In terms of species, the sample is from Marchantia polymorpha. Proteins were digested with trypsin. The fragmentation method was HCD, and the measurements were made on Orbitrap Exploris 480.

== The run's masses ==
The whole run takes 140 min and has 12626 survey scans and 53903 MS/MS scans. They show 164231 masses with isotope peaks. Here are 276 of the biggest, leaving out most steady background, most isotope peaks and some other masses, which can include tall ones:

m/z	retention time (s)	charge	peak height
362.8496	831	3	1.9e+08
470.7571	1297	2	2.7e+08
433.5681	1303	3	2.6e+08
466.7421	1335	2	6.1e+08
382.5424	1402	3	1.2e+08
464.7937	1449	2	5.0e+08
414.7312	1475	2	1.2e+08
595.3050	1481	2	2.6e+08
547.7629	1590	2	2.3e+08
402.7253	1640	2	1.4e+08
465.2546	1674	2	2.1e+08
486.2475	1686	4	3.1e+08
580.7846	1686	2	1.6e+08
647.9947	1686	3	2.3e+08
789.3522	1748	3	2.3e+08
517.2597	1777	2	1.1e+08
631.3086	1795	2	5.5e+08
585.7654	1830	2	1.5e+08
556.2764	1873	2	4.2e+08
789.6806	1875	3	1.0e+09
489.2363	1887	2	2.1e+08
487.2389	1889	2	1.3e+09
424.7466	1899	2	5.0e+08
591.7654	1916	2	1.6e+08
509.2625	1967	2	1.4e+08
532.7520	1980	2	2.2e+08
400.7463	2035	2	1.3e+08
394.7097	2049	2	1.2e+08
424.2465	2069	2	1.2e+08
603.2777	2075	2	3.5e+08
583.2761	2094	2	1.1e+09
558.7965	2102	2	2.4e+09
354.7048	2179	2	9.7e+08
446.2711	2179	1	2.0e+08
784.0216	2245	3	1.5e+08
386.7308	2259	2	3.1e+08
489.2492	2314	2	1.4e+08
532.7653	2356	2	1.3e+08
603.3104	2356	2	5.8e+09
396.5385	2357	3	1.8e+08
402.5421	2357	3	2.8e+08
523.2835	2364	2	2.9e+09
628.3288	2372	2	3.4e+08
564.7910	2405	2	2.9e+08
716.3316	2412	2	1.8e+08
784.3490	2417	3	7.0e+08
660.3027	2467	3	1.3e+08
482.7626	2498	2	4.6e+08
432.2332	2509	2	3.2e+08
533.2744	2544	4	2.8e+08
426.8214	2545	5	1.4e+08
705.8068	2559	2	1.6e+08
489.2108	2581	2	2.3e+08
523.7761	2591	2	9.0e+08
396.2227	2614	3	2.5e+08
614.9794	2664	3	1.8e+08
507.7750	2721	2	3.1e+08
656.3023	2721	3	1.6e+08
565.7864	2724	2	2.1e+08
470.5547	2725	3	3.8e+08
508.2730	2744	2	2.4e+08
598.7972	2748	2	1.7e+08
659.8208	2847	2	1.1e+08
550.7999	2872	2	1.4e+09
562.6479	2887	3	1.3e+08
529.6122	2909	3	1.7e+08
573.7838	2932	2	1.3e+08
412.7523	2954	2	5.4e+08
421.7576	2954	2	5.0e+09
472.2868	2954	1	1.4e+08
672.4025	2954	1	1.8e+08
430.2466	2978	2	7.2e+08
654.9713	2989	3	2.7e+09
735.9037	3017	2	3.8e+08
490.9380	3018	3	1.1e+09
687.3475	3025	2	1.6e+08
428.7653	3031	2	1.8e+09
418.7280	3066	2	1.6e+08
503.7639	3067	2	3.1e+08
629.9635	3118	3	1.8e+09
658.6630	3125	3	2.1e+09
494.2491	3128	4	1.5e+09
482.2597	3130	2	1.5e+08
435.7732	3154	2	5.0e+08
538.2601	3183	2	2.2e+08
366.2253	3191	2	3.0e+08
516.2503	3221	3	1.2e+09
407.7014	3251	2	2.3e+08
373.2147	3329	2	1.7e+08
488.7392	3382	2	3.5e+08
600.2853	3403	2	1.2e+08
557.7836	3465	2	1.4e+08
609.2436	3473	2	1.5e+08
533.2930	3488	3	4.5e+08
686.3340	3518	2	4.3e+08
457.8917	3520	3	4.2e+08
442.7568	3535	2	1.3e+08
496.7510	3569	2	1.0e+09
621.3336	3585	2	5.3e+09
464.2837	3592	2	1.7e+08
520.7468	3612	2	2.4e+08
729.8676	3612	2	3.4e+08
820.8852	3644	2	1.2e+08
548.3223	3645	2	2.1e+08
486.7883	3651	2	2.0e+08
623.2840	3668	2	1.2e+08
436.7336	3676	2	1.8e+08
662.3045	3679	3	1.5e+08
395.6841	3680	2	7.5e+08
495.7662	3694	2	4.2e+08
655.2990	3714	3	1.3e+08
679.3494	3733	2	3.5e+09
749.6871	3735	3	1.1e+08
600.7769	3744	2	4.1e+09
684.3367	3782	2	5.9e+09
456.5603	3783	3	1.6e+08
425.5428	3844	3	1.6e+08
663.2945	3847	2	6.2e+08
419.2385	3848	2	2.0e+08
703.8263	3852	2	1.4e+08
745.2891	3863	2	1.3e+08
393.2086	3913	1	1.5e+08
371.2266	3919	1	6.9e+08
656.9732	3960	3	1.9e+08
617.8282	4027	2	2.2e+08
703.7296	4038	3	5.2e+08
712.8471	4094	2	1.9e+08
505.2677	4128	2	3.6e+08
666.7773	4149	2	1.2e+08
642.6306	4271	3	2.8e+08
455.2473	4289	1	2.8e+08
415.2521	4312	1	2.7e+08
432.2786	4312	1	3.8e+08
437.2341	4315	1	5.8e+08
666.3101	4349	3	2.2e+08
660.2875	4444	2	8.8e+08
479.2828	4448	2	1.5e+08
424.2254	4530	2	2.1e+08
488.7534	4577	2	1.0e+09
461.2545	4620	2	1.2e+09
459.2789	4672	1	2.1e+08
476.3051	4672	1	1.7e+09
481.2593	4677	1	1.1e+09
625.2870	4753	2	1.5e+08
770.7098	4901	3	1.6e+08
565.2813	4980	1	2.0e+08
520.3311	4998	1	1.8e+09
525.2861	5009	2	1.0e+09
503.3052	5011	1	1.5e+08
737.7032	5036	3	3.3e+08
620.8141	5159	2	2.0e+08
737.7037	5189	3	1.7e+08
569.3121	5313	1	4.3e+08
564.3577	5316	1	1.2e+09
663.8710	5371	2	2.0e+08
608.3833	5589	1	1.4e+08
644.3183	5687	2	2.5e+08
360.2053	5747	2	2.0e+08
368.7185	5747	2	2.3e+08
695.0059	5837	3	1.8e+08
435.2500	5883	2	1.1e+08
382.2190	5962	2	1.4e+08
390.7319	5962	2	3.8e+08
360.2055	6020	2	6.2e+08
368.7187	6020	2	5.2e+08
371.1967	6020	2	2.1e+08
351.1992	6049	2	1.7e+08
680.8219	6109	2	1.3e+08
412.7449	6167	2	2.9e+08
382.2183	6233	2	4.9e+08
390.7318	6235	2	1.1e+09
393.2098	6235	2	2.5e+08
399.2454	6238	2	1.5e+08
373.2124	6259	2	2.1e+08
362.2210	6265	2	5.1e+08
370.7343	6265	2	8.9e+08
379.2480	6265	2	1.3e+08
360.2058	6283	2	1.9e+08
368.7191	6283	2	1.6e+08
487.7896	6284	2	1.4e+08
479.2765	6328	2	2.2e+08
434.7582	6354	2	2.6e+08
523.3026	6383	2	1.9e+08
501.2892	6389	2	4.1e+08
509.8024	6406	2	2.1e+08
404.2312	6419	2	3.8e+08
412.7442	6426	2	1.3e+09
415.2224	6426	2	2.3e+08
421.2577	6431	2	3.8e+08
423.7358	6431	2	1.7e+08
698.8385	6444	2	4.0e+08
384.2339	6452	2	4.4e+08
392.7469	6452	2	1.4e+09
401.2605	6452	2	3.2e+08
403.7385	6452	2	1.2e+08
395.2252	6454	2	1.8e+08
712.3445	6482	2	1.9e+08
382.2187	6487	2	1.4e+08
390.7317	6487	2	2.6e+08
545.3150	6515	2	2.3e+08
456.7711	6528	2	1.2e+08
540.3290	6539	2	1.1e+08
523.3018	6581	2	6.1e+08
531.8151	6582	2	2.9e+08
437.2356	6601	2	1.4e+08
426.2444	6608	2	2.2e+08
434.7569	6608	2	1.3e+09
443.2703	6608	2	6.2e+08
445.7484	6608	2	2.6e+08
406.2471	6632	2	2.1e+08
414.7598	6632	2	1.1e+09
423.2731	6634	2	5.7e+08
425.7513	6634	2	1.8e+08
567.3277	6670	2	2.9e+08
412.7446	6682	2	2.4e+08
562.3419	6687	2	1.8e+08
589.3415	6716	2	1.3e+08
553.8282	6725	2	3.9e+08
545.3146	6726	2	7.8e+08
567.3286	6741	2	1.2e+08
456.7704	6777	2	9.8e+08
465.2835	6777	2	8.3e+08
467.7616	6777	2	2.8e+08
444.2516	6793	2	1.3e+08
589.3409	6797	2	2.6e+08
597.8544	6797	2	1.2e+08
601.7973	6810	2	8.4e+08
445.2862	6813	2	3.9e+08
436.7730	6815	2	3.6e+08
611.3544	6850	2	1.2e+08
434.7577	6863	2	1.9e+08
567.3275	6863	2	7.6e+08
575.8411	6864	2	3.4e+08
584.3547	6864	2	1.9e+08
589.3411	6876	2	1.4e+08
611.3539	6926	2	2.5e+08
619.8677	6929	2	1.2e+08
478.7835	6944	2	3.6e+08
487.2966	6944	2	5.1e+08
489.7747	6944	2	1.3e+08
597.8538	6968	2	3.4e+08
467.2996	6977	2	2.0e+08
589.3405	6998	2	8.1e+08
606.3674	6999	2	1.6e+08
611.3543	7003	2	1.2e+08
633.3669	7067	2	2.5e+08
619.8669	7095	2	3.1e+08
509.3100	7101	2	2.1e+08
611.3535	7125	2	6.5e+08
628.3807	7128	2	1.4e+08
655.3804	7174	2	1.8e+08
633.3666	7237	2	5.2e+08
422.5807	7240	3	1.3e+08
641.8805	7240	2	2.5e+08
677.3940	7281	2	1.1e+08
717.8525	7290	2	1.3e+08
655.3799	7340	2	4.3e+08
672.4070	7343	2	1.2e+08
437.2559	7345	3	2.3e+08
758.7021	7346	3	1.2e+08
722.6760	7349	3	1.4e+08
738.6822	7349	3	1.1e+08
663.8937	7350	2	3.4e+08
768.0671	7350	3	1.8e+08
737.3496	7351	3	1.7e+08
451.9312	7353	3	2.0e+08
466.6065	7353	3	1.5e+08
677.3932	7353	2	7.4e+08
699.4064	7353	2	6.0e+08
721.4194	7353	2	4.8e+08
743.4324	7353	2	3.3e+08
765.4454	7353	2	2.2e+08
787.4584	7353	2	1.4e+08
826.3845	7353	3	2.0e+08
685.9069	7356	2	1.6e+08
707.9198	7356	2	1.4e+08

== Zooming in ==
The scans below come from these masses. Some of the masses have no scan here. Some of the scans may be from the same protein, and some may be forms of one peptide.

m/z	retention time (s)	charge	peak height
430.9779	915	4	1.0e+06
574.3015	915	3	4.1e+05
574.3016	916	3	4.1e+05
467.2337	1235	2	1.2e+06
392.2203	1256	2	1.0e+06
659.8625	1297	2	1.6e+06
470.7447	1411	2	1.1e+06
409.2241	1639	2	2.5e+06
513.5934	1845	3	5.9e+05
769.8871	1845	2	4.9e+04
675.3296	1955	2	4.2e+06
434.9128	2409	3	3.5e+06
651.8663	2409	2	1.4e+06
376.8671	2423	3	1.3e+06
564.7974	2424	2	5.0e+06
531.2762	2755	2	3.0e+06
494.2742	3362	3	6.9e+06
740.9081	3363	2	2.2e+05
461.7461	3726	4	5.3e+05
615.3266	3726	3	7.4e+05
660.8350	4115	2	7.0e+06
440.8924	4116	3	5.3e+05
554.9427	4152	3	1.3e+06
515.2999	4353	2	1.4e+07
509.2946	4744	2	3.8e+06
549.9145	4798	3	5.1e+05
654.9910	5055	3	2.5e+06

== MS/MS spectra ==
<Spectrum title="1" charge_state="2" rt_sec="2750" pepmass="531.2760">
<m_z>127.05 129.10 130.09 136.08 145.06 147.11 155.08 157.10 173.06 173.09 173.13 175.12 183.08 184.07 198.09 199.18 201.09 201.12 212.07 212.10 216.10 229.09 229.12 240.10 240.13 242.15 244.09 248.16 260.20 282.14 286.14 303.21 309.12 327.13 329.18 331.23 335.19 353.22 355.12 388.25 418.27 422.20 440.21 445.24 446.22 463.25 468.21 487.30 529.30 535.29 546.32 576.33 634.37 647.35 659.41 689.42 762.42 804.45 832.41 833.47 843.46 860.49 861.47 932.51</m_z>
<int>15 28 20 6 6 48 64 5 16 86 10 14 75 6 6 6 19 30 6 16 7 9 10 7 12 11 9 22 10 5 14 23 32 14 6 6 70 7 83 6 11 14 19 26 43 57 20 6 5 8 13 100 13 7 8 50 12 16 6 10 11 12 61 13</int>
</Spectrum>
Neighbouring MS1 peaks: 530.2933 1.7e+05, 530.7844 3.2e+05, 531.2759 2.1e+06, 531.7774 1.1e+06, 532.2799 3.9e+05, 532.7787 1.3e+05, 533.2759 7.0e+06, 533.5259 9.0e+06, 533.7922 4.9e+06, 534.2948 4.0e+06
Fragment ions: 147.11 y1, 248.16 y2, 335.19 y3, 463.25 y4, 576.33 y5, 689.42 y6, 804.45 y7, 861.47 y8, 932.51 y9, 201.09 b2, 129.10 y1-18, 130.09 y1-17, 445.24 y4-18, 446.22 y4-17, 843.46 y8-18, 183.08 b2-18, 240.10 b3-18, 355.12 b4-18, 468.21 b5-18, 173.09 a2, 145.06 int GD-28, 173.06 int GD, 198.09 int QS-18, 201.12 int DL-28, 216.10 int QS, 229.12 int DL, 242.15 int LQ, 244.09 int AGD, 286.14 int GDL, 329.18 int LQS
Proposed peptide: EAGDLLQSTK
Confidence: 99%

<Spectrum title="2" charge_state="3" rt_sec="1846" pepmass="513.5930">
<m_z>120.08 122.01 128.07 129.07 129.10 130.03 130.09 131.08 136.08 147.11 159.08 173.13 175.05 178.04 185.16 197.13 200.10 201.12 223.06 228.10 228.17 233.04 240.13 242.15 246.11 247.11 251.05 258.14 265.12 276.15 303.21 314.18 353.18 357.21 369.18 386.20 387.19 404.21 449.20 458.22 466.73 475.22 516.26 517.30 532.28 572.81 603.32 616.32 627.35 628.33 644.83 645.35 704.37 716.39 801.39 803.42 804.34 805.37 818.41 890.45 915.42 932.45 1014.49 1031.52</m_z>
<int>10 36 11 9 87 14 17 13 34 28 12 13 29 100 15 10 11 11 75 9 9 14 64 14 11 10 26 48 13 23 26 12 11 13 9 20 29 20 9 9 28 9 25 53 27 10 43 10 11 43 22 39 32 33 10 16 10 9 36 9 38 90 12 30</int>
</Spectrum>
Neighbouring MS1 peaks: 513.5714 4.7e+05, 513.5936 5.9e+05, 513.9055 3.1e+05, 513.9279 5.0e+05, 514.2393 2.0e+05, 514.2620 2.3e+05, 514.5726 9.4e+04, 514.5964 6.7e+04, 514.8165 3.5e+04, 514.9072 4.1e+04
Fragment ions: 147.11 y1, 276.15 y2, 404.21 y3, 517.30 y4, 645.35 y5, 716.39 y6, 803.42 y7, 890.45 y8, 228.17 b2, 357.21 b3, 129.10 y1-18, 130.09 y1-17, 258.14 y2-18, 386.20 y3-18, 387.19 y3-17, 627.35 y5-18, 628.33 y5-17, 314.18 y5-18^2+, 805.37 b7-18, 228.10 int SSA-18, 246.11 int SSA, 136.08 immonium Y
Proposed peptide: VKEYESSAQLQEK
Confidence: 99%

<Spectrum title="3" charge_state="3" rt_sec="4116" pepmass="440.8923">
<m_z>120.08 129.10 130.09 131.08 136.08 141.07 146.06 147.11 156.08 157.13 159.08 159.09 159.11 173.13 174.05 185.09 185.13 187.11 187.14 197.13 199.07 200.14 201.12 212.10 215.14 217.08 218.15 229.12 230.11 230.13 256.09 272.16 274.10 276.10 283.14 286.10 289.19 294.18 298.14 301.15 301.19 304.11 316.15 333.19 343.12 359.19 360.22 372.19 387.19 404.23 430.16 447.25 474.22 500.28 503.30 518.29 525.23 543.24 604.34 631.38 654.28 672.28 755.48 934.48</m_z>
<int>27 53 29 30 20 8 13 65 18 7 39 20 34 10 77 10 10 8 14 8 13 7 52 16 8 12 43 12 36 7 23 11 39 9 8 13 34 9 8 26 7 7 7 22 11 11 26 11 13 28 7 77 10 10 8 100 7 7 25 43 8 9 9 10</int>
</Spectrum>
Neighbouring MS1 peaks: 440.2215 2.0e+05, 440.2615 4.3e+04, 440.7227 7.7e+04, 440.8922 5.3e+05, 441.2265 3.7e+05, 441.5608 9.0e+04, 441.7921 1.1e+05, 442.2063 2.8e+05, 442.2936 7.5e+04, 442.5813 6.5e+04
Fragment ions: 147.11 y1, 218.15 y2, 289.19 y3, 360.22 y4, 447.25 y5, 518.29 y6, 631.38 y7, 934.48 y10, 159.08 b2, 274.10 b3, 387.19 b4, 474.22 b5, 129.10 y1-18, 130.09 y1-17, 200.14 y2-18, 201.12 y2-17, 272.16 y3-17, 500.28 y6-18, 141.07 b2-18, 256.09 b3-18, 543.24 b6-18, 672.28 b7-18, 131.08 a2, 359.19 a4, 157.13 int LA-28, 185.13 int LA, 199.07 int SE-18, 212.10 int ASA-18, 217.08 int SE, 229.12 int DL, 230.11 int ASA, 286.10 int SSE-18, 298.14 int SDL-18, 301.15 int ASAA, 304.11 int SSE, 316.15 int SDL
Proposed peptide: ASDLSSELASAAAK
Confidence: 99%

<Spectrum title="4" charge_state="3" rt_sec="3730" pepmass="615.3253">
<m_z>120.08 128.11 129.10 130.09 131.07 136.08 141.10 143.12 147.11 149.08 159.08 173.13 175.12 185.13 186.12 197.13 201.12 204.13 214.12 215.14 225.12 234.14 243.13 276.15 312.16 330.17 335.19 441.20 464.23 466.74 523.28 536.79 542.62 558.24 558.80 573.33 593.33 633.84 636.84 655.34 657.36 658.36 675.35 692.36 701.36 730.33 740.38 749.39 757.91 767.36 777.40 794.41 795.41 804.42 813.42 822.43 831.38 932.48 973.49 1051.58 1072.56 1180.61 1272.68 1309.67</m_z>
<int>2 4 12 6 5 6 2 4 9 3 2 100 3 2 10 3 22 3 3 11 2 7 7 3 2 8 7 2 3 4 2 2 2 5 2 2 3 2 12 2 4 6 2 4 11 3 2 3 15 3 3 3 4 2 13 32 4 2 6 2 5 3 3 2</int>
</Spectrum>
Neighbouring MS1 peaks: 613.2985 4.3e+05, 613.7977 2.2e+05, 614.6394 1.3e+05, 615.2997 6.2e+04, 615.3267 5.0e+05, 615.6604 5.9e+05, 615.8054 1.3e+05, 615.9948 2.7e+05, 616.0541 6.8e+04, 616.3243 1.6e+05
Fragment ions: 147.11 y1, 234.14 y2, 335.19 y3, 464.23 y4, 730.33 y6, 831.38 y7, 973.49 y8, 1072.56 y9, 536.79 y9^2+, 593.33 y10^2+, 1272.68 y11, 636.84 y11^2+, 701.36 y12^2+, 757.91 y13^2+, 822.43 y14^2+, 201.12 b2, 330.17 b3, 129.10 y1-18, 130.09 y1-17, 692.36 y12-18^2+, 749.39 y13-17^2+, 813.42 y14-18^2+, 312.16 b3-18, 173.13 a2, 215.14 int IE-28, 225.12 int IE-18, 243.13 int IE
Proposed peptide: SIELESLVK[Methyl]THEETSK
Confidence: 90%

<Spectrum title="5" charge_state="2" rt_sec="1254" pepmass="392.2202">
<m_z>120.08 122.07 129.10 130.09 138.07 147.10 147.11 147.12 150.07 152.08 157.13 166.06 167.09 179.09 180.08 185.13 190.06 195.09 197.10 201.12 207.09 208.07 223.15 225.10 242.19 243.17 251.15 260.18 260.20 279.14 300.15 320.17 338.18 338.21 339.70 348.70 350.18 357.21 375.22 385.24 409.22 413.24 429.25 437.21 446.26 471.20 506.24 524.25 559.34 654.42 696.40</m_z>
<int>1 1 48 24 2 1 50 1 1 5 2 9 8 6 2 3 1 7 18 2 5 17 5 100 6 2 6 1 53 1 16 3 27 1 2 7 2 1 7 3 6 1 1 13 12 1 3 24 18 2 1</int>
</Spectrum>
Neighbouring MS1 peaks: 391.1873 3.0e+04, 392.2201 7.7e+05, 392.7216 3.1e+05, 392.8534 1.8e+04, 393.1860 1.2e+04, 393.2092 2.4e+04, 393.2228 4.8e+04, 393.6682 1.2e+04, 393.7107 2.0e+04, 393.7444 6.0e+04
Fragment ions: 147.11 y1, 260.20 y2, 375.22 y3, 446.26 y4, 559.34 y5, 696.40 y6, 348.70 y6^2+, 225.10 b2, 338.18 b3, 409.22 b4, 524.25 b5, 129.10 y1-18, 130.09 y1-17, 242.19 y2-18, 243.17 y2-17, 357.21 y3-18, 339.70 y6-18^2+, 207.09 b2-18, 320.17 b3-18, 506.24 b5-18, 197.10 a2, 157.13 int IA-28, 185.13 int IA, 223.15 int HI-28, 251.15 int HI, 300.15 int IAD, 413.24 int IADL, 437.21 int HIAD
Proposed peptide: SHIADLK
Confidence: 99%

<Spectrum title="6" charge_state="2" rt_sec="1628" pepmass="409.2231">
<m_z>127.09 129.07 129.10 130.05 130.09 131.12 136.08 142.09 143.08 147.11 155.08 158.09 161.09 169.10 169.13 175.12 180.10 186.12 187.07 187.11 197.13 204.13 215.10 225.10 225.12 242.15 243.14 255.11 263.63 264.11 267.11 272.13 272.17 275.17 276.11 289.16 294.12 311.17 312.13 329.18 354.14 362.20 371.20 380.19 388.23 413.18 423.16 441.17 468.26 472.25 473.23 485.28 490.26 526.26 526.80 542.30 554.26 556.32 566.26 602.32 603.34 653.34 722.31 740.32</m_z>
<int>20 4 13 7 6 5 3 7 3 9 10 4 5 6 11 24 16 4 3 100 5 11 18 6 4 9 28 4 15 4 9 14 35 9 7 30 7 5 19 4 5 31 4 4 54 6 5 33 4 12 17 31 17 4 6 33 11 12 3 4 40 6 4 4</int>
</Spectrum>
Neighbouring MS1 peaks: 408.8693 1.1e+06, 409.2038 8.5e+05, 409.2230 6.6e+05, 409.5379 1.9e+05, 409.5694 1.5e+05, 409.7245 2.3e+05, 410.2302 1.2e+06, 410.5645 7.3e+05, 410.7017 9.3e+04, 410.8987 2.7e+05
Fragment ions: 147.11 y1, 204.13 y2, 275.17 y3, 362.20 y4, 490.26 y5, 603.34 y6, 215.10 b2, 129.10 y1-18, 130.09 y1-17, 186.12 y2-18, 472.25 y5-18, 473.23 y5-17, 187.11 a2, 311.17 int IQS-18, 329.18 int IQS
Proposed peptide: DVIQSAGK
Confidence: 98%
Another precursor seems to contribute: SSHELEGPVNR, 3+, precursor 408.87. Ions: 175.12 y1, 289.16 y2, 312.13 b3, 388.23 y3, 441.17 b4, 485.28 y4, 542.30 y5, 554.26 b5, 740.32 b7

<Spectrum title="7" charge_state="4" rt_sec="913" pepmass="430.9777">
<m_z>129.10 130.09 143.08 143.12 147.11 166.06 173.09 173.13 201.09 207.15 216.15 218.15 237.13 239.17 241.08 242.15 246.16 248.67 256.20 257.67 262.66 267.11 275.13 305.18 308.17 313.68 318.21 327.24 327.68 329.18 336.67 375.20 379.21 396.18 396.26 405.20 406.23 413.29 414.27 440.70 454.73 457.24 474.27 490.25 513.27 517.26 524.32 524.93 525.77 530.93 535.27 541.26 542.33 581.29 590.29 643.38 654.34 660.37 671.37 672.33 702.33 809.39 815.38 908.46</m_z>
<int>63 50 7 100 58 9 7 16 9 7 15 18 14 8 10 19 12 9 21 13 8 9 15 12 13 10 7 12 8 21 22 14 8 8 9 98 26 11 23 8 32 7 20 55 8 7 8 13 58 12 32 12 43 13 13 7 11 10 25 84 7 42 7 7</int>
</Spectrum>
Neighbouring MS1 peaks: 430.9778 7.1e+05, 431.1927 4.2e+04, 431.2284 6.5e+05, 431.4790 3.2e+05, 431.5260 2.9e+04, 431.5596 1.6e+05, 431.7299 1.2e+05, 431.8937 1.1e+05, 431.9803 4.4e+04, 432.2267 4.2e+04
Fragment ions: 147.11 y1, 218.15 y2, 305.18 y3, 406.23 y4, 535.27 y5, 672.33 y6, 336.67 y6^2+, 809.39 y7, 405.20 y7^2+, 908.46 y8, 454.73 y8^2+, 490.25 y9^2+, 525.77 y10^2+, 590.29 y11^2+, 256.20 b2, 327.24 b3, 414.27 b4, 542.33 b5, 671.37 b6, 129.10 y1-18, 130.09 y1-17, 517.26 y5-18, 581.29 y11-18^2+, 239.17 b2-17, 396.26 b4-18, 524.32 b5-18, 262.66 b5-18^2+, 654.34 b6-17, 327.68 b6-17^2+, 643.38 a6, 143.08 int AA, 173.09 int EA-28, 201.09 int EA, 237.13 int VH, 242.15 int AAV, 267.11 int HE, 275.13 int HH, 308.17 int AVH, 379.21 int AAVH
Proposed peptide: LK[Methyl]ASQEAAVHHETSAK
Confidence: 90%

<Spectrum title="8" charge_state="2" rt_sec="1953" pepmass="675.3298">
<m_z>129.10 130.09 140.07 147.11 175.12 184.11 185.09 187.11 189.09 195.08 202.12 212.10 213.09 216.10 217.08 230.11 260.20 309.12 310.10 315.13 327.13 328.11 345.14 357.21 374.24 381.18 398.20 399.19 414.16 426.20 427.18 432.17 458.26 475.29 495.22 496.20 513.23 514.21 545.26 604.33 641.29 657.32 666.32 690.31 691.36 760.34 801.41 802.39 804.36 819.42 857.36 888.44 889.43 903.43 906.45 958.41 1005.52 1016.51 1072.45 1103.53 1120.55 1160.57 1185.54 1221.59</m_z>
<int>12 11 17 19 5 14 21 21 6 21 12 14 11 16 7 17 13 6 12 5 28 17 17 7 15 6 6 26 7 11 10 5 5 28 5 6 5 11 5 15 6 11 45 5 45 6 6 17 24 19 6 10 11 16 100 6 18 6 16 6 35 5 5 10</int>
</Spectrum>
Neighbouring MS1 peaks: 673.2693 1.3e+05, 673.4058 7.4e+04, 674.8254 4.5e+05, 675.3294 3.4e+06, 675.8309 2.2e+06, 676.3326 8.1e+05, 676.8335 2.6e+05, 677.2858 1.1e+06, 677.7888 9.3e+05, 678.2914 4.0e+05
Fragment ions: 147.11 y1, 260.20 y2, 374.24 y3, 475.29 y4, 604.33 y5, 691.36 y6, 819.42 y7, 906.45 y8, 1005.52 y9, 1120.55 y10, 1221.59 y11, 230.11 b2, 345.14 b3, 129.10 y1-18, 130.09 y1-17, 357.21 y3-17, 458.26 y4-17, 801.41 y7-18, 802.39 y7-17, 888.44 y8-18, 889.43 y8-17, 212.10 b2-18, 213.09 b2-17, 327.13 b3-18, 328.11 b3-17, 426.20 b4-18, 427.18 b4-17, 513.23 b5-18, 514.21 b5-17, 641.29 b6-18, 857.36 b8-18, 958.41 b9-18, 1072.45 b10-18, 1185.54 b11-18, 202.12 a2, 666.32 precursor-18^2+, 187.11 int VS, 189.09 int TD-28, 216.10 int SQ, 217.08 int TD, 432.17 int SQSE
Proposed peptide: QTDVSQSETNLK
Confidence: 99%

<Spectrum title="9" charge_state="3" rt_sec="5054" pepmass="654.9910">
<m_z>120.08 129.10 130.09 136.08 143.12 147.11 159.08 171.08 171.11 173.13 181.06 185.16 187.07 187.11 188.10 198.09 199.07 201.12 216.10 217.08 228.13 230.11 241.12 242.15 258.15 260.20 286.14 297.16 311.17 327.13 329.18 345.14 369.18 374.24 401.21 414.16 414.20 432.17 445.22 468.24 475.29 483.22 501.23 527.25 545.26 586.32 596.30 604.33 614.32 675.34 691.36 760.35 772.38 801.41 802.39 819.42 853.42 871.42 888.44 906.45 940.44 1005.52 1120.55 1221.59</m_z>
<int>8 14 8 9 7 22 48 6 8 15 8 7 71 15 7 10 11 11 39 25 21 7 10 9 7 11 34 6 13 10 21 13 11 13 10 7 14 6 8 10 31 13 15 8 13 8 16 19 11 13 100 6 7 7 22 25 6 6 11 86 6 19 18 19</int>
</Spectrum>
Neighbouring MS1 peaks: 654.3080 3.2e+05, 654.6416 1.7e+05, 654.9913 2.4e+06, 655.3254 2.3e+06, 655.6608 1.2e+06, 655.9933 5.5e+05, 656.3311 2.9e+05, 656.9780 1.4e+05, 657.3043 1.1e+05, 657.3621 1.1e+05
Relative to scan 8, the neutral mass is about 613.31 Da heavier. Shared peaks include scan 8's y4, y5, y6, y7, y8, y9, y10 and y11.
Fragment ions: 147.11 y1, 260.20 y2, 374.24 y3, 475.29 y4, 604.33 y5, 691.36 y6, 819.42 y7, 906.45 y8, 1005.52 y9, 1120.55 y10, 1221.59 y11, 187.07 b2, 286.14 b3, 414.20 b4, 501.23 b5, 614.32 b6, 129.10 y1-18, 130.09 y1-17, 586.32 y5-18, 801.41 y7-18, 802.39 y7-17, 401.21 y7-18^2+, 888.44 y8-18, 445.22 y8-17^2+, 483.22 b5-18, 596.30 b6-18, 940.44 b9-18, 159.08 a2, 258.15 a3, 143.12 int AV-28, 171.11 int AV, 173.13 int SL-28, 187.11 int VS, 188.10 int QS-28, 198.09 int QS-18, 199.07 int TD-18, 201.12 int SL, 216.10 int QS, 217.08 int TD, 228.13 int VQ, 230.11 int QT, 242.15 int LQ, 311.17 int QSL-18, 327.13 int QTD-18, 329.18 int QSL, 345.14 int QTD, 432.17 int SQSE
Proposed peptide: DAVQSLQTDVSQSETNLK
Confidence: 99%

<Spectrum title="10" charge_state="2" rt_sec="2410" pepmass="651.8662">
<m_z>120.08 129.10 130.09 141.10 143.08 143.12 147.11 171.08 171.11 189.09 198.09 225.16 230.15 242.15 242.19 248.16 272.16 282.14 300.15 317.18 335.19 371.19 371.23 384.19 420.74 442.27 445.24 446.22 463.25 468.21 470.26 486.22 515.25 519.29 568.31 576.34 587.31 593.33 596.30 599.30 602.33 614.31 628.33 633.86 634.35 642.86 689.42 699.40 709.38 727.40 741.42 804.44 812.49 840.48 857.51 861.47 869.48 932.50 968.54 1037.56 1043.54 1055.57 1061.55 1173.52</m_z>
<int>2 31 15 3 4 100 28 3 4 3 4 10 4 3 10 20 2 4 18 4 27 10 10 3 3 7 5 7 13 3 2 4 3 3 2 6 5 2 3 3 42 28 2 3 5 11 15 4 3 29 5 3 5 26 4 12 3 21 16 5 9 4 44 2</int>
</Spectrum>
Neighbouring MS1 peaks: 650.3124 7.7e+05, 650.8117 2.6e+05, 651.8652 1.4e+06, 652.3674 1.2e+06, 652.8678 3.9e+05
Relative to scan 1, the neutral mass is about 241.18 Da heavier. Recurring here: that scan's y2, y3, y4, y5, y6, y7, y8 and y9. Moved by the same mass: scan 1's b2 to 442.27 (b4 here).
Fragment ions: 147.11 y1, 248.16 y2, 335.19 y3, 463.25 y4, 576.34 y5, 689.42 y6, 804.44 y7, 861.47 y8, 932.50 y9, 1061.55 y10, 602.33 y11^2+, 242.19 b2, 371.23 b3, 442.27 b4, 614.31 b6, 727.40 b7, 840.48 b8, 420.74 b8^2+, 968.54 b9, 1055.57 b10, 129.10 y1-18, 130.09 y1-17, 230.15 y2-18, 317.18 y3-18, 445.24 y4-18, 446.22 y4-17, 1043.54 y10-18, 593.33 y11-18^2+, 225.16 b2-17, 596.30 b6-18, 709.38 b7-18, 1037.56 b10-18, 519.29 b10-18^2+, 699.40 a7, 812.49 a8, 642.86 precursor-18^2+, 171.08 int ST-18, 189.09 int ST, 242.15 int LQ, 272.16 int K[Methyl]E, 470.26 int DLLQ
Proposed peptide: VK[Methyl]EAGDLLQSTK
Confidence: 90%

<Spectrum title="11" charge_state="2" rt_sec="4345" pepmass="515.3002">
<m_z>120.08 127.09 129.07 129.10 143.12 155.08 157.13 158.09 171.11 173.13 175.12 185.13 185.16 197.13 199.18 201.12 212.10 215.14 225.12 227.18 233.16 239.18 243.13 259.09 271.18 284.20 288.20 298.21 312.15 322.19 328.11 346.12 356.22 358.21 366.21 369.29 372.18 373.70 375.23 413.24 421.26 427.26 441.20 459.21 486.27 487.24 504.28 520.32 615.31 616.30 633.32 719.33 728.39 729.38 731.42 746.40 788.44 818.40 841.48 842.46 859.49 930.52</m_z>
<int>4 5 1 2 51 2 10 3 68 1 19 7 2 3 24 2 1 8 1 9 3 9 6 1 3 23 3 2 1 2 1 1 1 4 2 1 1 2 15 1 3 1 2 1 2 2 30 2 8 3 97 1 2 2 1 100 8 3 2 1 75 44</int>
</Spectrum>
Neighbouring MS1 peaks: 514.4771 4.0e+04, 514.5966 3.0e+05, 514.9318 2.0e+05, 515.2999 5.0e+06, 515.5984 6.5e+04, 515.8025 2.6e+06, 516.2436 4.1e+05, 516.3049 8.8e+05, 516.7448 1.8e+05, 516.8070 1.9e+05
Fragment ions: 175.12 y1, 288.20 y2, 375.23 y3, 504.28 y4, 633.32 y5, 746.40 y6, 373.70 y6^2+, 859.49 y7, 930.52 y8, 171.11 b2, 284.20 b3, 158.09 y1-17, 271.18 y2-17, 358.21 y3-17, 486.27 y4-18, 615.31 y5-18, 616.30 y5-17, 728.39 y6-18, 729.38 y6-17, 841.48 y7-18, 842.46 y7-17, 143.12 a2, 157.13 int AL-28, 173.13 int SL-28, 185.13 int AL, 199.18 int LL-28, 201.12 int SL, 215.14 int LE-28, 225.12 int LE-18, 227.18 int LL, 243.13 int LE, 259.09 int EE, 298.21 int ALL, 328.11 int EES-18, 346.12 int EES, 356.22 int LLE, 372.18 int LEE, 427.26 int ALLE, 459.21 int LEES
Proposed peptide: VALLEESLR
Confidence: 99%

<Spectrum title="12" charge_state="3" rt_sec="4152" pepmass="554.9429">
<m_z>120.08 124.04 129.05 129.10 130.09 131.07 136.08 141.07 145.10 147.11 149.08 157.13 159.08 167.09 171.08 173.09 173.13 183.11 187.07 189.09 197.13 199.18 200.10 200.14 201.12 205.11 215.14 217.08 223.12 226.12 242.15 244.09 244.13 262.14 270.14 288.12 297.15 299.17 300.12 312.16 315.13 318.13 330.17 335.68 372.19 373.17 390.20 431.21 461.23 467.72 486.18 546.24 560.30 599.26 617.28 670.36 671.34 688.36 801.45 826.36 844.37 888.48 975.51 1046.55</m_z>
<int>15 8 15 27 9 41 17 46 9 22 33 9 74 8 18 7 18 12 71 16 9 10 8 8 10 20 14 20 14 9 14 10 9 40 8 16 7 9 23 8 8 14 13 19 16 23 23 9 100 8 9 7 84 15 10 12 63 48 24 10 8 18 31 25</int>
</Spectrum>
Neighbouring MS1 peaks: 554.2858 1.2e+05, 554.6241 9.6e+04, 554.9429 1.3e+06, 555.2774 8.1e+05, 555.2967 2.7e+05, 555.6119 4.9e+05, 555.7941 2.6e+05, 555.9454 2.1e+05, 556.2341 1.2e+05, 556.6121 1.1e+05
Fragment ions: 147.11 y1, 262.14 y2, 390.20 y3, 461.23 y4, 560.30 y5, 688.36 y6, 801.45 y7, 888.48 y8, 975.51 y9, 1046.55 y10, 187.07 b2, 288.12 b3, 617.28 b6, 129.10 y1-18, 130.09 y1-17, 244.13 y2-18, 372.19 y3-18, 373.17 y3-17, 671.34 y6-17, 335.68 y6-18^2+, 486.18 b5-18, 599.26 b6-18, 844.37 b9-18, 159.08 a2, 171.08 int TS-18, 173.13 int SL-28, 183.11 int SL-18, 189.09 int TS, 200.10 int AQ, 201.12 int SL, 217.08 int SE, 242.15 int LQ, 244.09 int QD, 299.17 int QVA, 300.12 int ETS-18, 312.16 int SEL-18, 315.13 int AQD, 318.13 int ETS, 330.17 int SEL, 431.21 int TSEL
Proposed peptide: GETSELASSLQVAQDK
Confidence: 99%

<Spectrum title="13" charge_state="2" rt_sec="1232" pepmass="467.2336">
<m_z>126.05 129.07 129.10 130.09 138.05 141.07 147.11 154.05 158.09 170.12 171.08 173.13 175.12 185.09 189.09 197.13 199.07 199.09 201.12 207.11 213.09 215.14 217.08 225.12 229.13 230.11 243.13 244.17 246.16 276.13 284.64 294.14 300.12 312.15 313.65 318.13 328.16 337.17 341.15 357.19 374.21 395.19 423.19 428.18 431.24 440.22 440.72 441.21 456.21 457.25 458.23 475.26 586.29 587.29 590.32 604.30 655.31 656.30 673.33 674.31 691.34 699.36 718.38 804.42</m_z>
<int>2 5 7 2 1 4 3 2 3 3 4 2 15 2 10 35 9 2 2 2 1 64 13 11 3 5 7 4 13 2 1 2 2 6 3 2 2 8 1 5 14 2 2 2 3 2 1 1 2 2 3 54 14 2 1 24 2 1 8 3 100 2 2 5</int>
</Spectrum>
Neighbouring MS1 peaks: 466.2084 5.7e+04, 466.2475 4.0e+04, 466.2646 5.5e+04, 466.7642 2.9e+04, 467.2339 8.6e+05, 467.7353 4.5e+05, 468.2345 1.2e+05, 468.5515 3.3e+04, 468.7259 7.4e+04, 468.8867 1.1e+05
Fragment ions: 175.12 y1, 246.16 y2, 374.21 y3, 475.26 y4, 604.30 y5, 691.34 y6, 804.42 y7, 243.13 b2, 158.09 y1-17, 229.13 y2-17, 357.19 y3-17, 457.25 y4-18, 586.29 y5-18, 294.14 y5-17^2+, 673.33 y6-18, 674.31 y6-17, 337.17 y6-18^2+, 225.12 b2-18, 312.15 b3-18, 215.14 a2, 458.23 precursor-18^2+, 173.13 int LS-28, 189.09 int SE-28, 199.07 int SE-18, 201.12 int LS, 217.08 int SE, 230.11 int TQ, 300.12 int SET-18, 318.13 int SET
Proposed peptide: ELSETQAR
Confidence: 99%

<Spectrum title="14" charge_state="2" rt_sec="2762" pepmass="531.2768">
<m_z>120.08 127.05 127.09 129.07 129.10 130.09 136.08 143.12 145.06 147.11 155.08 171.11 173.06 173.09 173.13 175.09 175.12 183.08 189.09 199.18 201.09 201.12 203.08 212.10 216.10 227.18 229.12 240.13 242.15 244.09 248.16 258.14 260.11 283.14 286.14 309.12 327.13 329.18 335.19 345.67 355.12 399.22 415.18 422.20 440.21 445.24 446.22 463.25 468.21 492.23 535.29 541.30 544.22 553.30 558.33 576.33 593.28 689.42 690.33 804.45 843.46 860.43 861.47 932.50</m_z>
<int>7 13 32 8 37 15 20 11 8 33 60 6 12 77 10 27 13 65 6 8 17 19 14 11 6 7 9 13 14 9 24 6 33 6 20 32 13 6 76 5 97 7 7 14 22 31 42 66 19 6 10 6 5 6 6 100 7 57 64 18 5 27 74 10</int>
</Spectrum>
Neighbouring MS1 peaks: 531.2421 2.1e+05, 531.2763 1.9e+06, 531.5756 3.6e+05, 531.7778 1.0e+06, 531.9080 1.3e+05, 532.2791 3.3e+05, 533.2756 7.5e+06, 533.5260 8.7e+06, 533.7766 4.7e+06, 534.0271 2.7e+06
The same precursor as scan 1 and at about the same time. Recurring here: that scan's y2, y3, y4, y5, y6, y7, y8 and y9.
Fragment ions: 147.11 y1, 248.16 y2, 335.19 y3, 463.25 y4, 576.33 y5, 689.42 y6, 804.45 y7, 861.47 y8, 932.50 y9, 201.09 b2, 129.10 y1-18, 130.09 y1-17, 445.24 y4-18, 446.22 y4-17, 558.33 y5-18, 843.46 y8-18, 183.08 b2-18, 355.12 b4-18, 468.21 b5-18, 173.09 a2, 129.07 int AG, 145.06 int GD-28, 173.06 int GD, 189.09 int ST, 199.18 int LL-28, 201.12 int DL-28, 216.10 int QS, 227.18 int LL, 229.12 int DL, 242.15 int LQ, 244.09 int AGD, 286.14 int GDL, 329.18 int LQS, 399.22 int GDLL
Proposed peptide: EAGDLLQSTK
Confidence: 99%

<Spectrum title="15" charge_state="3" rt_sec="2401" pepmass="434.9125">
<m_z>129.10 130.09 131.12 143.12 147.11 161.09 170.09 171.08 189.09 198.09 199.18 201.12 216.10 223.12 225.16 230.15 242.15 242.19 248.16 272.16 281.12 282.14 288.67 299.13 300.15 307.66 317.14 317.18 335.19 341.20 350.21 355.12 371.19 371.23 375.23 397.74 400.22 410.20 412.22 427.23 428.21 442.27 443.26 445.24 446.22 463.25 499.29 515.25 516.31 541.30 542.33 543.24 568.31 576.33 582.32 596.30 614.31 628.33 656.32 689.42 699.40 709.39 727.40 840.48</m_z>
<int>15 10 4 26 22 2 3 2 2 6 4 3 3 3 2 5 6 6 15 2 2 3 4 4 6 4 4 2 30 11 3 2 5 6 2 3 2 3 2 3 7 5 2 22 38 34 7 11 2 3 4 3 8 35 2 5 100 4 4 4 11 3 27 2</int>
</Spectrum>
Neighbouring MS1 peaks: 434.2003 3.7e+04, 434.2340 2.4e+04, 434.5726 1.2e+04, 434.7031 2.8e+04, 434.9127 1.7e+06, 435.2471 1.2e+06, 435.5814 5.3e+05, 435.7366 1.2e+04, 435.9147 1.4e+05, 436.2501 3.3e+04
The same neutral mass as scan 10, at another charge and at about the same time. Shared peaks include that scan's b7, b8, y1, y2, y3, y4, y5 and y6.
Fragment ions: 147.11 y1, 248.16 y2, 335.19 y3, 463.25 y4, 576.33 y5, 288.67 y5^2+, 689.42 y6, 242.19 b2, 371.23 b3, 442.27 b4, 499.29 b5, 614.31 b6, 307.66 b6^2+, 727.40 b7, 840.48 b8, 129.10 y1-18, 130.09 y1-17, 230.15 y2-18, 317.18 y3-18, 445.24 y4-18, 446.22 y4-17, 223.12 y4-18^2+, 225.16 b2-17, 596.30 b6-18, 709.39 b7-18, 699.40 a7, 161.09 int ST-28, 171.08 int ST-18, 189.09 int ST, 198.09 int QS-18, 216.10 int QS, 242.15 int LQ, 272.16 int K[Methyl]E, 299.13 int QST-18, 317.14 int QST, 400.22 int K[Methyl]EAG
Proposed peptide: VK[Methyl]EAGDLLQSTK
Confidence: 85%
Also possible: none of these - 15%

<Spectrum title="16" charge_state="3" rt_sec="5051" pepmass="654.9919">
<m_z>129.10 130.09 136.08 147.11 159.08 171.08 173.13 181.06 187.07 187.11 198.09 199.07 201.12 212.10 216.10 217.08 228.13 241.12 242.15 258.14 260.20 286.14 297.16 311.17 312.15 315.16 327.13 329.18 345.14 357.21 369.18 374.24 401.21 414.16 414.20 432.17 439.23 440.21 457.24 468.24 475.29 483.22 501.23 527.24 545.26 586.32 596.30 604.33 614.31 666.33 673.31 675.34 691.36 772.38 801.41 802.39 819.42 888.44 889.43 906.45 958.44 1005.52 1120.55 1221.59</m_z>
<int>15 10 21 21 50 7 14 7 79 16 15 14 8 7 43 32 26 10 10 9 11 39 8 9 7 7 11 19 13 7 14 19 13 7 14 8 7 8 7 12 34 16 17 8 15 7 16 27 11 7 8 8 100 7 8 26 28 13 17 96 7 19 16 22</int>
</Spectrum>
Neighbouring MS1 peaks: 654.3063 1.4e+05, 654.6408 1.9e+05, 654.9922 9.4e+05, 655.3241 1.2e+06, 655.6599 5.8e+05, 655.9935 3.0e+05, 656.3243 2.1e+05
Same precursor as scan 9 and at about the same time. Recurring here: that scan's y4, y5, y6, y7, y8, y9, y10 and y11.
Fragment ions: 147.11 y1, 260.20 y2, 374.24 y3, 475.29 y4, 604.33 y5, 691.36 y6, 819.42 y7, 906.45 y8, 1005.52 y9, 1120.55 y10, 1221.59 y11, 187.07 b2, 286.14 b3, 414.20 b4, 501.23 b5, 614.31 b6, 958.44 b9, 129.10 y1-18, 130.09 y1-17, 357.21 y3-17, 586.32 y5-18, 801.41 y7-18, 802.39 y7-17, 401.21 y7-18^2+, 888.44 y8-18, 889.43 y8-17, 666.33 y12-18^2+, 483.22 b5-18, 596.30 b6-18, 159.08 a2, 258.14 a3, 173.13 int SL-28, 187.11 int VS, 198.09 int QS-18, 199.07 int TD-18, 201.12 int SL, 216.10 int QS, 217.08 int TD, 228.13 int VQ, 242.15 int LQ, 297.16 int VQS-18, 311.17 int QSL-18, 315.16 int VQS, 327.13 int QTD-18, 329.18 int QSL, 345.14 int QTD, 432.17 int SQSE, 457.24 int QSLQ
Proposed peptide: DAVQSLQTDVSQSETNLK
Confidence: 99%

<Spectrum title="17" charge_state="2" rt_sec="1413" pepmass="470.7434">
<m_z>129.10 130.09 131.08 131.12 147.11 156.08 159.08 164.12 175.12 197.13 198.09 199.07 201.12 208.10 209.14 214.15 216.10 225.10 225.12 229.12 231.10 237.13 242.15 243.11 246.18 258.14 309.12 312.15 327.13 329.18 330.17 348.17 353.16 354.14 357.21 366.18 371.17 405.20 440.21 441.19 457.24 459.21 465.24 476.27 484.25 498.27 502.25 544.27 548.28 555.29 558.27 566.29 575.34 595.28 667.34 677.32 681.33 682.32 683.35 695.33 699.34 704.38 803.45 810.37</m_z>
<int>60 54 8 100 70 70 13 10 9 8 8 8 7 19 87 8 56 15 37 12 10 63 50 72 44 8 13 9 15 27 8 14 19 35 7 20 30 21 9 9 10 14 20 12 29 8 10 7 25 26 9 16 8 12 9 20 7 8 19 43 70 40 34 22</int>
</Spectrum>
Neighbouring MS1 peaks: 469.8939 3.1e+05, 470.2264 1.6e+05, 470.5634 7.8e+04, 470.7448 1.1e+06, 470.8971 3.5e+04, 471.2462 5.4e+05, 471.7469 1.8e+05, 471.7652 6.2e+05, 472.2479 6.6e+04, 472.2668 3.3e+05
Fragment ions: 156.08 y1, 243.11 y2, 371.17 y3, 484.25 y4, 699.34 y6, 242.15 b2, 329.18 b3, 457.24 b4, 225.10 y2-18, 353.16 y3-18, 354.14 y3-17, 595.28 y5-17, 681.33 y6-18, 682.32 y6-17, 810.37 y7-17, 405.20 y7-18^2+, 225.12 b2-17, 312.15 b3-17, 440.21 b4-17, 214.15 a2
Proposed peptide: LQSQIQSH
Confidence: 99%

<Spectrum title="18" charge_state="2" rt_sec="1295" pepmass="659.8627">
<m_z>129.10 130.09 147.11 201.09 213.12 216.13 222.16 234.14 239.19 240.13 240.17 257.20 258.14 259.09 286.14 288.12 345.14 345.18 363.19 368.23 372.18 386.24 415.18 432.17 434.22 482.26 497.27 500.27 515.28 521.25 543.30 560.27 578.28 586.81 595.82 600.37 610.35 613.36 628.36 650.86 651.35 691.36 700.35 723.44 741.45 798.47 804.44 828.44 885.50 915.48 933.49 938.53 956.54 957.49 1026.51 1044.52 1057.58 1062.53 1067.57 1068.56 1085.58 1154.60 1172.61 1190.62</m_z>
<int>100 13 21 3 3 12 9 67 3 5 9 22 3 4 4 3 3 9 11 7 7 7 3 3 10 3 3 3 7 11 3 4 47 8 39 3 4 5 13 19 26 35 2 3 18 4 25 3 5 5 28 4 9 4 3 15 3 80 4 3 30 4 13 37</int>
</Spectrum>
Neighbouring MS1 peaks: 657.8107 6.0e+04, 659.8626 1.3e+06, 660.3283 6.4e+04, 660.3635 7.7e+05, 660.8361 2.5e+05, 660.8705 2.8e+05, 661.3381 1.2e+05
Fragment ions: 147.11 y1, 234.14 y2, 363.19 y3, 434.22 y4, 521.25 y5, 578.28 y6, 691.36 y7, 804.44 y8, 933.49 y9, 1062.53 y10, 1190.62 y11, 595.82 y11^2+, 257.20 b2, 386.24 b3, 515.28 b4, 628.36 b5, 741.45 b6, 798.47 b7, 885.50 b8, 956.54 b9, 1085.58 b10, 543.30 b10^2+, 1172.61 b11, 586.81 b11^2+, 129.10 y1-18, 130.09 y1-17, 216.13 y2-18, 345.18 y3-18, 560.27 y6-18, 915.48 y9-18, 1044.52 y10-18, 239.19 b2-18, 240.17 b2-17, 368.23 b3-18, 497.27 b4-18, 610.35 b5-18, 723.44 b6-18, 938.53 b9-18, 1067.57 b10-18, 1068.56 b10-17, 1154.60 b11-18, 600.37 a5, 1057.58 a10, 650.86 precursor-18^2+, 651.35 precursor-17^2+, 201.09 int AE, 240.13 int KE-18, 258.14 int KE, 259.09 int EE, 288.12 int SAE, 345.14 int GSAE, 372.18 int EEL, 500.27 int KEEL
Proposed peptide: KKEELLGSAESK
Confidence: 99%

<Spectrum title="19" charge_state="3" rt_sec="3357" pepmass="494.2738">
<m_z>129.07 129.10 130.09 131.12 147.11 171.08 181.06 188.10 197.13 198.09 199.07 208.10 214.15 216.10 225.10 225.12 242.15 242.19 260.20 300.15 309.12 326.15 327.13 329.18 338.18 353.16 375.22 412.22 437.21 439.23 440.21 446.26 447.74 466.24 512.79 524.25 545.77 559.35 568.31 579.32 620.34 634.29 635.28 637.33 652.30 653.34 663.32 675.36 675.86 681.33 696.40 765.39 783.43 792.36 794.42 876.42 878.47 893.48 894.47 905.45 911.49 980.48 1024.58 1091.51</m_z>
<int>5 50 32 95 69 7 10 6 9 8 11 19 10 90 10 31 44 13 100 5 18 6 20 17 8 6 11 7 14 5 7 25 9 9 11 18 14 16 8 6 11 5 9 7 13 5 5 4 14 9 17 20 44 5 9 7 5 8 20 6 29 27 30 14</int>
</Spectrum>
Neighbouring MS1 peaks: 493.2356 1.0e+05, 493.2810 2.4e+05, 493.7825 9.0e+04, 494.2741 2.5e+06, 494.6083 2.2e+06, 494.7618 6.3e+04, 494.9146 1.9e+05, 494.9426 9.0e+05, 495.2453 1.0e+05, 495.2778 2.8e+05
Compared with scan 17, this peptide measures about 540.33 Da heavier. The peaks in common include scan 17's b2 and b3. Moved by the same mass: scan 17's y1 to 696.40 (y6 here), y2 to 783.43 (y7 here), y3 to 911.49 (y8 here), y4 to 1024.58 (y9 here).
Fragment ions: 147.11 y1, 260.20 y2, 375.22 y3, 446.26 y4, 559.35 y5, 696.40 y6, 783.43 y7, 911.49 y8, 1024.58 y9, 512.79 y9^2+, 620.34 y11^2+, 242.15 b2, 329.18 b3, 129.10 y1-18, 130.09 y1-17, 242.19 y2-18, 893.48 y8-18, 894.47 y8-17, 447.74 y8-17^2+, 568.31 y10-17^2+, 675.36 y12-18^2+, 675.86 y12-17^2+, 225.12 b2-17, 439.23 b4-18, 440.21 b4-17, 905.45 b8-17, 214.15 a2, 188.10 int QS-28, 198.09 int QS-18, 216.10 int QS, 225.10 int SH, 300.15 int IAD, 338.18 int SHI, 353.16 int QSH, 437.21 int HIAD, 466.24 int IQSH
Proposed peptide: LQSQIQSHIADLK
Confidence: 99%

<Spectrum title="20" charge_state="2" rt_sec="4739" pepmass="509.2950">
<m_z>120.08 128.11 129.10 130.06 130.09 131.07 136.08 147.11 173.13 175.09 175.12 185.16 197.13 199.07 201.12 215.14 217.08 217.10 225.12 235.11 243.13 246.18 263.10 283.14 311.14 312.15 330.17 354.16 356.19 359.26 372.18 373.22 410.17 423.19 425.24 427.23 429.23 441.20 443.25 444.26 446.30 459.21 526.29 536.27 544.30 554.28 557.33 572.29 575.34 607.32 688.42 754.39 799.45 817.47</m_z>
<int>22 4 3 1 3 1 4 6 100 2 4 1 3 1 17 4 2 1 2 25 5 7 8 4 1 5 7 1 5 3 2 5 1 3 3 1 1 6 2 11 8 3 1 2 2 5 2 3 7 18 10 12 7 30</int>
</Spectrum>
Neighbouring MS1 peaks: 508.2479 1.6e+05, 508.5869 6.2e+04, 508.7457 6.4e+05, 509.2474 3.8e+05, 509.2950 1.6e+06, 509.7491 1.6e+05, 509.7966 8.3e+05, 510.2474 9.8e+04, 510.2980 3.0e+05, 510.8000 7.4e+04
Relative to scan 4, the neutral mass is about 826.38 Da lighter. Recurring here: scan 4's b2, b3 and y1. Shifted by that mass: scan 4's y9 to 246.18 (y2 here), y11 to 446.30 (y4 here).
Fragment ions: 147.11 y1, 246.18 y2, 359.26 y3, 446.30 y4, 575.34 y5, 688.42 y6, 817.47 y7, 201.12 b2, 330.17 b3, 443.25 b4, 572.29 b5, 129.10 y1-18, 130.09 y1-17, 215.14 y4-17^2+, 557.33 y5-18, 799.45 y7-18, 312.15 b3-18, 425.24 b4-18, 554.28 b5-18, 173.13 a2, 544.30 a5, 199.07 int ES-18, 217.08 int ES, 225.12 int IE-18, 243.13 int IE, 354.16 int ELE-18, 372.18 int ELE, 429.23 int ESLV, 459.21 int ELES
Proposed peptide: SIELESLVK
Confidence: 99%

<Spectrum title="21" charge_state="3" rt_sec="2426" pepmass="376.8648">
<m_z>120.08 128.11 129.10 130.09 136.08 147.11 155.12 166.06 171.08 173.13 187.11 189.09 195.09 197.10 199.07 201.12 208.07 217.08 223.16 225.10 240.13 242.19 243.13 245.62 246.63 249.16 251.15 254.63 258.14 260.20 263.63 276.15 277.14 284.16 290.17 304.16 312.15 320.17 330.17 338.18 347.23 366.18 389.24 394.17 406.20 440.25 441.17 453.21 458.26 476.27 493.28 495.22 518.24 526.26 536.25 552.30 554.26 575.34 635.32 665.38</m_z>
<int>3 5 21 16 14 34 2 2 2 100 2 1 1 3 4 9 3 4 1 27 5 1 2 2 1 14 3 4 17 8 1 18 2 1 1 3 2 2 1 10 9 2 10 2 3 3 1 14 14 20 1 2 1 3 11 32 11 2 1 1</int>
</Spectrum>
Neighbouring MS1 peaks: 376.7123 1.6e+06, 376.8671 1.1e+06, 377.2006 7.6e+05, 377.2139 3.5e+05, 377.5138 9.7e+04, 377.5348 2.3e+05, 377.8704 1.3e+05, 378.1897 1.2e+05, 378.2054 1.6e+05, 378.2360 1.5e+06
Fragment ions: 147.11 y1, 260.20 y2, 347.23 y3, 476.27 y4, 575.34 y5, 225.10 b2, 338.18 b3, 453.21 b4, 554.26 b5, 129.10 y1-18, 130.09 y1-17, 242.19 y2-18, 458.26 y4-18, 320.17 b3-18, 536.25 b5-18, 635.32 b6-18, 197.10 a2, 526.26 a5, 312.15 int LDT-18, 330.17 int LDT, 366.18 int HLD
Proposed peptide: SHLDTVESLK
Confidence: 90%

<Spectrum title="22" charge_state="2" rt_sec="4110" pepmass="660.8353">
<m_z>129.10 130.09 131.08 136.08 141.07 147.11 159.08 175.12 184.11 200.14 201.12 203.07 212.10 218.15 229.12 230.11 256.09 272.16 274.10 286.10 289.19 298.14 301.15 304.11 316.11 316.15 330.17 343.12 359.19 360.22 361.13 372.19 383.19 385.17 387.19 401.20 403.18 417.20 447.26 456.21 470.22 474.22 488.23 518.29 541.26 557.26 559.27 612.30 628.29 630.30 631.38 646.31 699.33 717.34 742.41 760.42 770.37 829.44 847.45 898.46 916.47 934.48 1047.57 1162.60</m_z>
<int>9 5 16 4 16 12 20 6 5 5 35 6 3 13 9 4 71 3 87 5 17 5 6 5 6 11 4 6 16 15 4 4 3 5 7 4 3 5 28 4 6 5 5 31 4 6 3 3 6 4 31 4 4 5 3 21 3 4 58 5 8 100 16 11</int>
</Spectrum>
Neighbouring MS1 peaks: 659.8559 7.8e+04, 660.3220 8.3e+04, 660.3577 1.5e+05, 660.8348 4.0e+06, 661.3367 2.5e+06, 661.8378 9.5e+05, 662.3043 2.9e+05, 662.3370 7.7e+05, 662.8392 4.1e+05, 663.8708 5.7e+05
Same neutral mass as scan 3, in a different charge state and at about the same time. Shared peaks include that scan's y1, y2, y3, y4, y5, y6, y7 and y10.
Fragment ions: 147.11 y1, 218.15 y2, 289.19 y3, 360.22 y4, 447.26 y5, 518.29 y6, 631.38 y7, 760.42 y8, 847.45 y9, 934.48 y10, 1047.57 y11, 1162.60 y12, 159.08 b2, 274.10 b3, 387.19 b4, 474.22 b5, 129.10 y1-18, 130.09 y1-17, 200.14 y2-18, 201.12 y2-17, 272.16 y3-17, 742.41 y8-18, 829.44 y9-18, 916.47 y10-18, 141.07 b2-18, 256.09 b3-18, 456.21 b5-18, 131.08 a2, 359.19 a4, 203.07 int SD, 212.10 int ASA-18, 229.12 int DL, 230.11 int ASA, 286.10 int SSE-18, 298.14 int SDL-18, 301.15 int ASAA, 304.11 int SSE, 316.15 int SDL, 330.17 int SEL, 401.20 int SELA, 403.18 int SDLS, 417.20 int LSSE
Proposed peptide: ASDLSSELASAAAK
Confidence: 99%

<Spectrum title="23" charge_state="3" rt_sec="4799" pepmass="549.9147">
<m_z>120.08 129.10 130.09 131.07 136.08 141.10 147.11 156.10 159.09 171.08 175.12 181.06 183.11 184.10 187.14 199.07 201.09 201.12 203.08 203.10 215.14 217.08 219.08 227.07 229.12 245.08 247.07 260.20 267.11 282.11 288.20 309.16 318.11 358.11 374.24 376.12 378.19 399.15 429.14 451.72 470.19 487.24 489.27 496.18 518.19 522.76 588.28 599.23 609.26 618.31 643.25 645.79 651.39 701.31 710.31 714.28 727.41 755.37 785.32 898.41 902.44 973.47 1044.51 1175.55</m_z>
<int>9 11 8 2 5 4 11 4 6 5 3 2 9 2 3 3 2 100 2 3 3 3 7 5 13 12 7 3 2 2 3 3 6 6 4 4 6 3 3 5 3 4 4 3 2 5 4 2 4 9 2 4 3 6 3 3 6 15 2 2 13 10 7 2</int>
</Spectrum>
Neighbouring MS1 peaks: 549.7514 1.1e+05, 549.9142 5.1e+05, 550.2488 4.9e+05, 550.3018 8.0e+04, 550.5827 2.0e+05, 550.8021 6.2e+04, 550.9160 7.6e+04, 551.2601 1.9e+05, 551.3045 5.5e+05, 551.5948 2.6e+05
Fragment ions: 147.11 y1, 260.20 y2, 374.24 y3, 489.27 y4, 618.31 y5, 755.37 y6, 378.19 y6^2+, 902.44 y7, 451.72 y7^2+, 973.47 y8, 487.24 y8^2+, 1044.51 y9, 522.76 y9^2+, 1175.55 y10, 588.28 y10^2+, 645.79 y11^2+, 710.31 y12^2+, 229.12 b2, 129.10 y1-18, 130.09 y1-17, 701.31 y12-18^2+, 201.12 a2, 203.08 int MA, 217.08 int ED-28, 219.08 int DM-28, 227.07 int ED-18, 245.08 int ED, 247.07 int DM, 267.11 int HE, 318.11 int DMA, 358.11 int EDM-18, 376.12 int EDM, 496.18 int HEDN, 120.08 immonium F
Proposed peptide: DLEDMAAFHEDNLK
Confidence: 99%

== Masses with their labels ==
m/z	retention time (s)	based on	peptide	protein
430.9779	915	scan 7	LK[Methyl]ASQEAAVHHETSAK	Uncharacterized protein (A0A176VM78)
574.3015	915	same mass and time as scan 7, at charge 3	LK[Methyl]ASQEAAVHHETSAK	Uncharacterized protein (A0A176VM78)
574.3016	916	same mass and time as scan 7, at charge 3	LK[Methyl]ASQEAAVHHETSAK	Uncharacterized protein (A0A176VM78)
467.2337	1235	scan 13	ELSETQAR	Uncharacterized protein (A0A176VM78)
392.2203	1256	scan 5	SHIADLK	Uncharacterized protein (A0A176VM78)
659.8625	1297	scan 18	KKEELLGSAESK	Uncharacterized protein (A0A176VM78)
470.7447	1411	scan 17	LQSQIQSH	Uncharacterized protein (A0A176VM78)
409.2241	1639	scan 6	DVIQSAGK	Uncharacterized protein (A0A176VM78)
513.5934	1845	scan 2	VKEYESSAQLQEK	Uncharacterized protein (A0A176VM78)
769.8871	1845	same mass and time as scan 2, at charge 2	VKEYESSAQLQEK	Uncharacterized protein (A0A176VM78)
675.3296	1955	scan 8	QTDVSQSETNLK	Uncharacterized protein (A0A176VM78)
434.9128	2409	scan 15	VK[Methyl]EAGDLLQSTK	Uncharacterized protein (A0A176VM78)
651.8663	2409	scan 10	VK[Methyl]EAGDLLQSTK	Uncharacterized protein (A0A176VM78)
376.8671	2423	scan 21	SHLDTVESLK	Uncharacterized protein (A0A176VM78)
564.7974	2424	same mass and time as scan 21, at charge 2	SHLDTVESLK	Uncharacterized protein (A0A176VM78)
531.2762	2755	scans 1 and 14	EAGDLLQSTK	Uncharacterized protein (A0A176VM78)
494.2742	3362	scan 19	LQSQIQSHIADLK	Uncharacterized protein (A0A176VM78)
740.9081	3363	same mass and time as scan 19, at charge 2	LQSQIQSHIADLK	Uncharacterized protein (A0A176VM78)
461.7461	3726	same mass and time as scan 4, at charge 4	SIELESLVK[Methyl]THEETSK	Uncharacterized protein (A0A176VM78)
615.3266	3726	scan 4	SIELESLVK[Methyl]THEETSK	Uncharacterized protein (A0A176VM78)
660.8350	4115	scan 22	ASDLSSELASAAAK	Uncharacterized protein (A0A176VM78)
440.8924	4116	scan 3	ASDLSSELASAAAK	Uncharacterized protein (A0A176VM78)
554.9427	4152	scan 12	GETSELASSLQVAQDK	Uncharacterized protein (A0A176VM78)
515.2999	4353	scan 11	VALLEESLR	Uncharacterized protein (A0A176VM78)
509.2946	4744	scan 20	SIELESLVK	Uncharacterized protein (A0A176VM78)
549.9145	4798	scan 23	DLEDMAAFHEDNLK	Uncharacterized protein (A0A176VM78)
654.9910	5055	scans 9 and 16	DAVQSLQTDVSQSETNLK	Uncharacterized protein (A0A176VM78)

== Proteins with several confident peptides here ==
- Scans 1, 2, 3, 4, 5, 6, 7, 8, 9, 10, 11, 12, 13, 14, 15, 16, 17, 18, 19, 20, 21, 22 and 23: 19 peptides of Uncharacterized protein (AXG93_3256s1110, A0A176VM78). These scans cover residues 561-599, 635-660, 678-693, 710-723, 727-744, 750-758, 778-798, 813-824, 854-861 and 869-884 of its 1312 residues.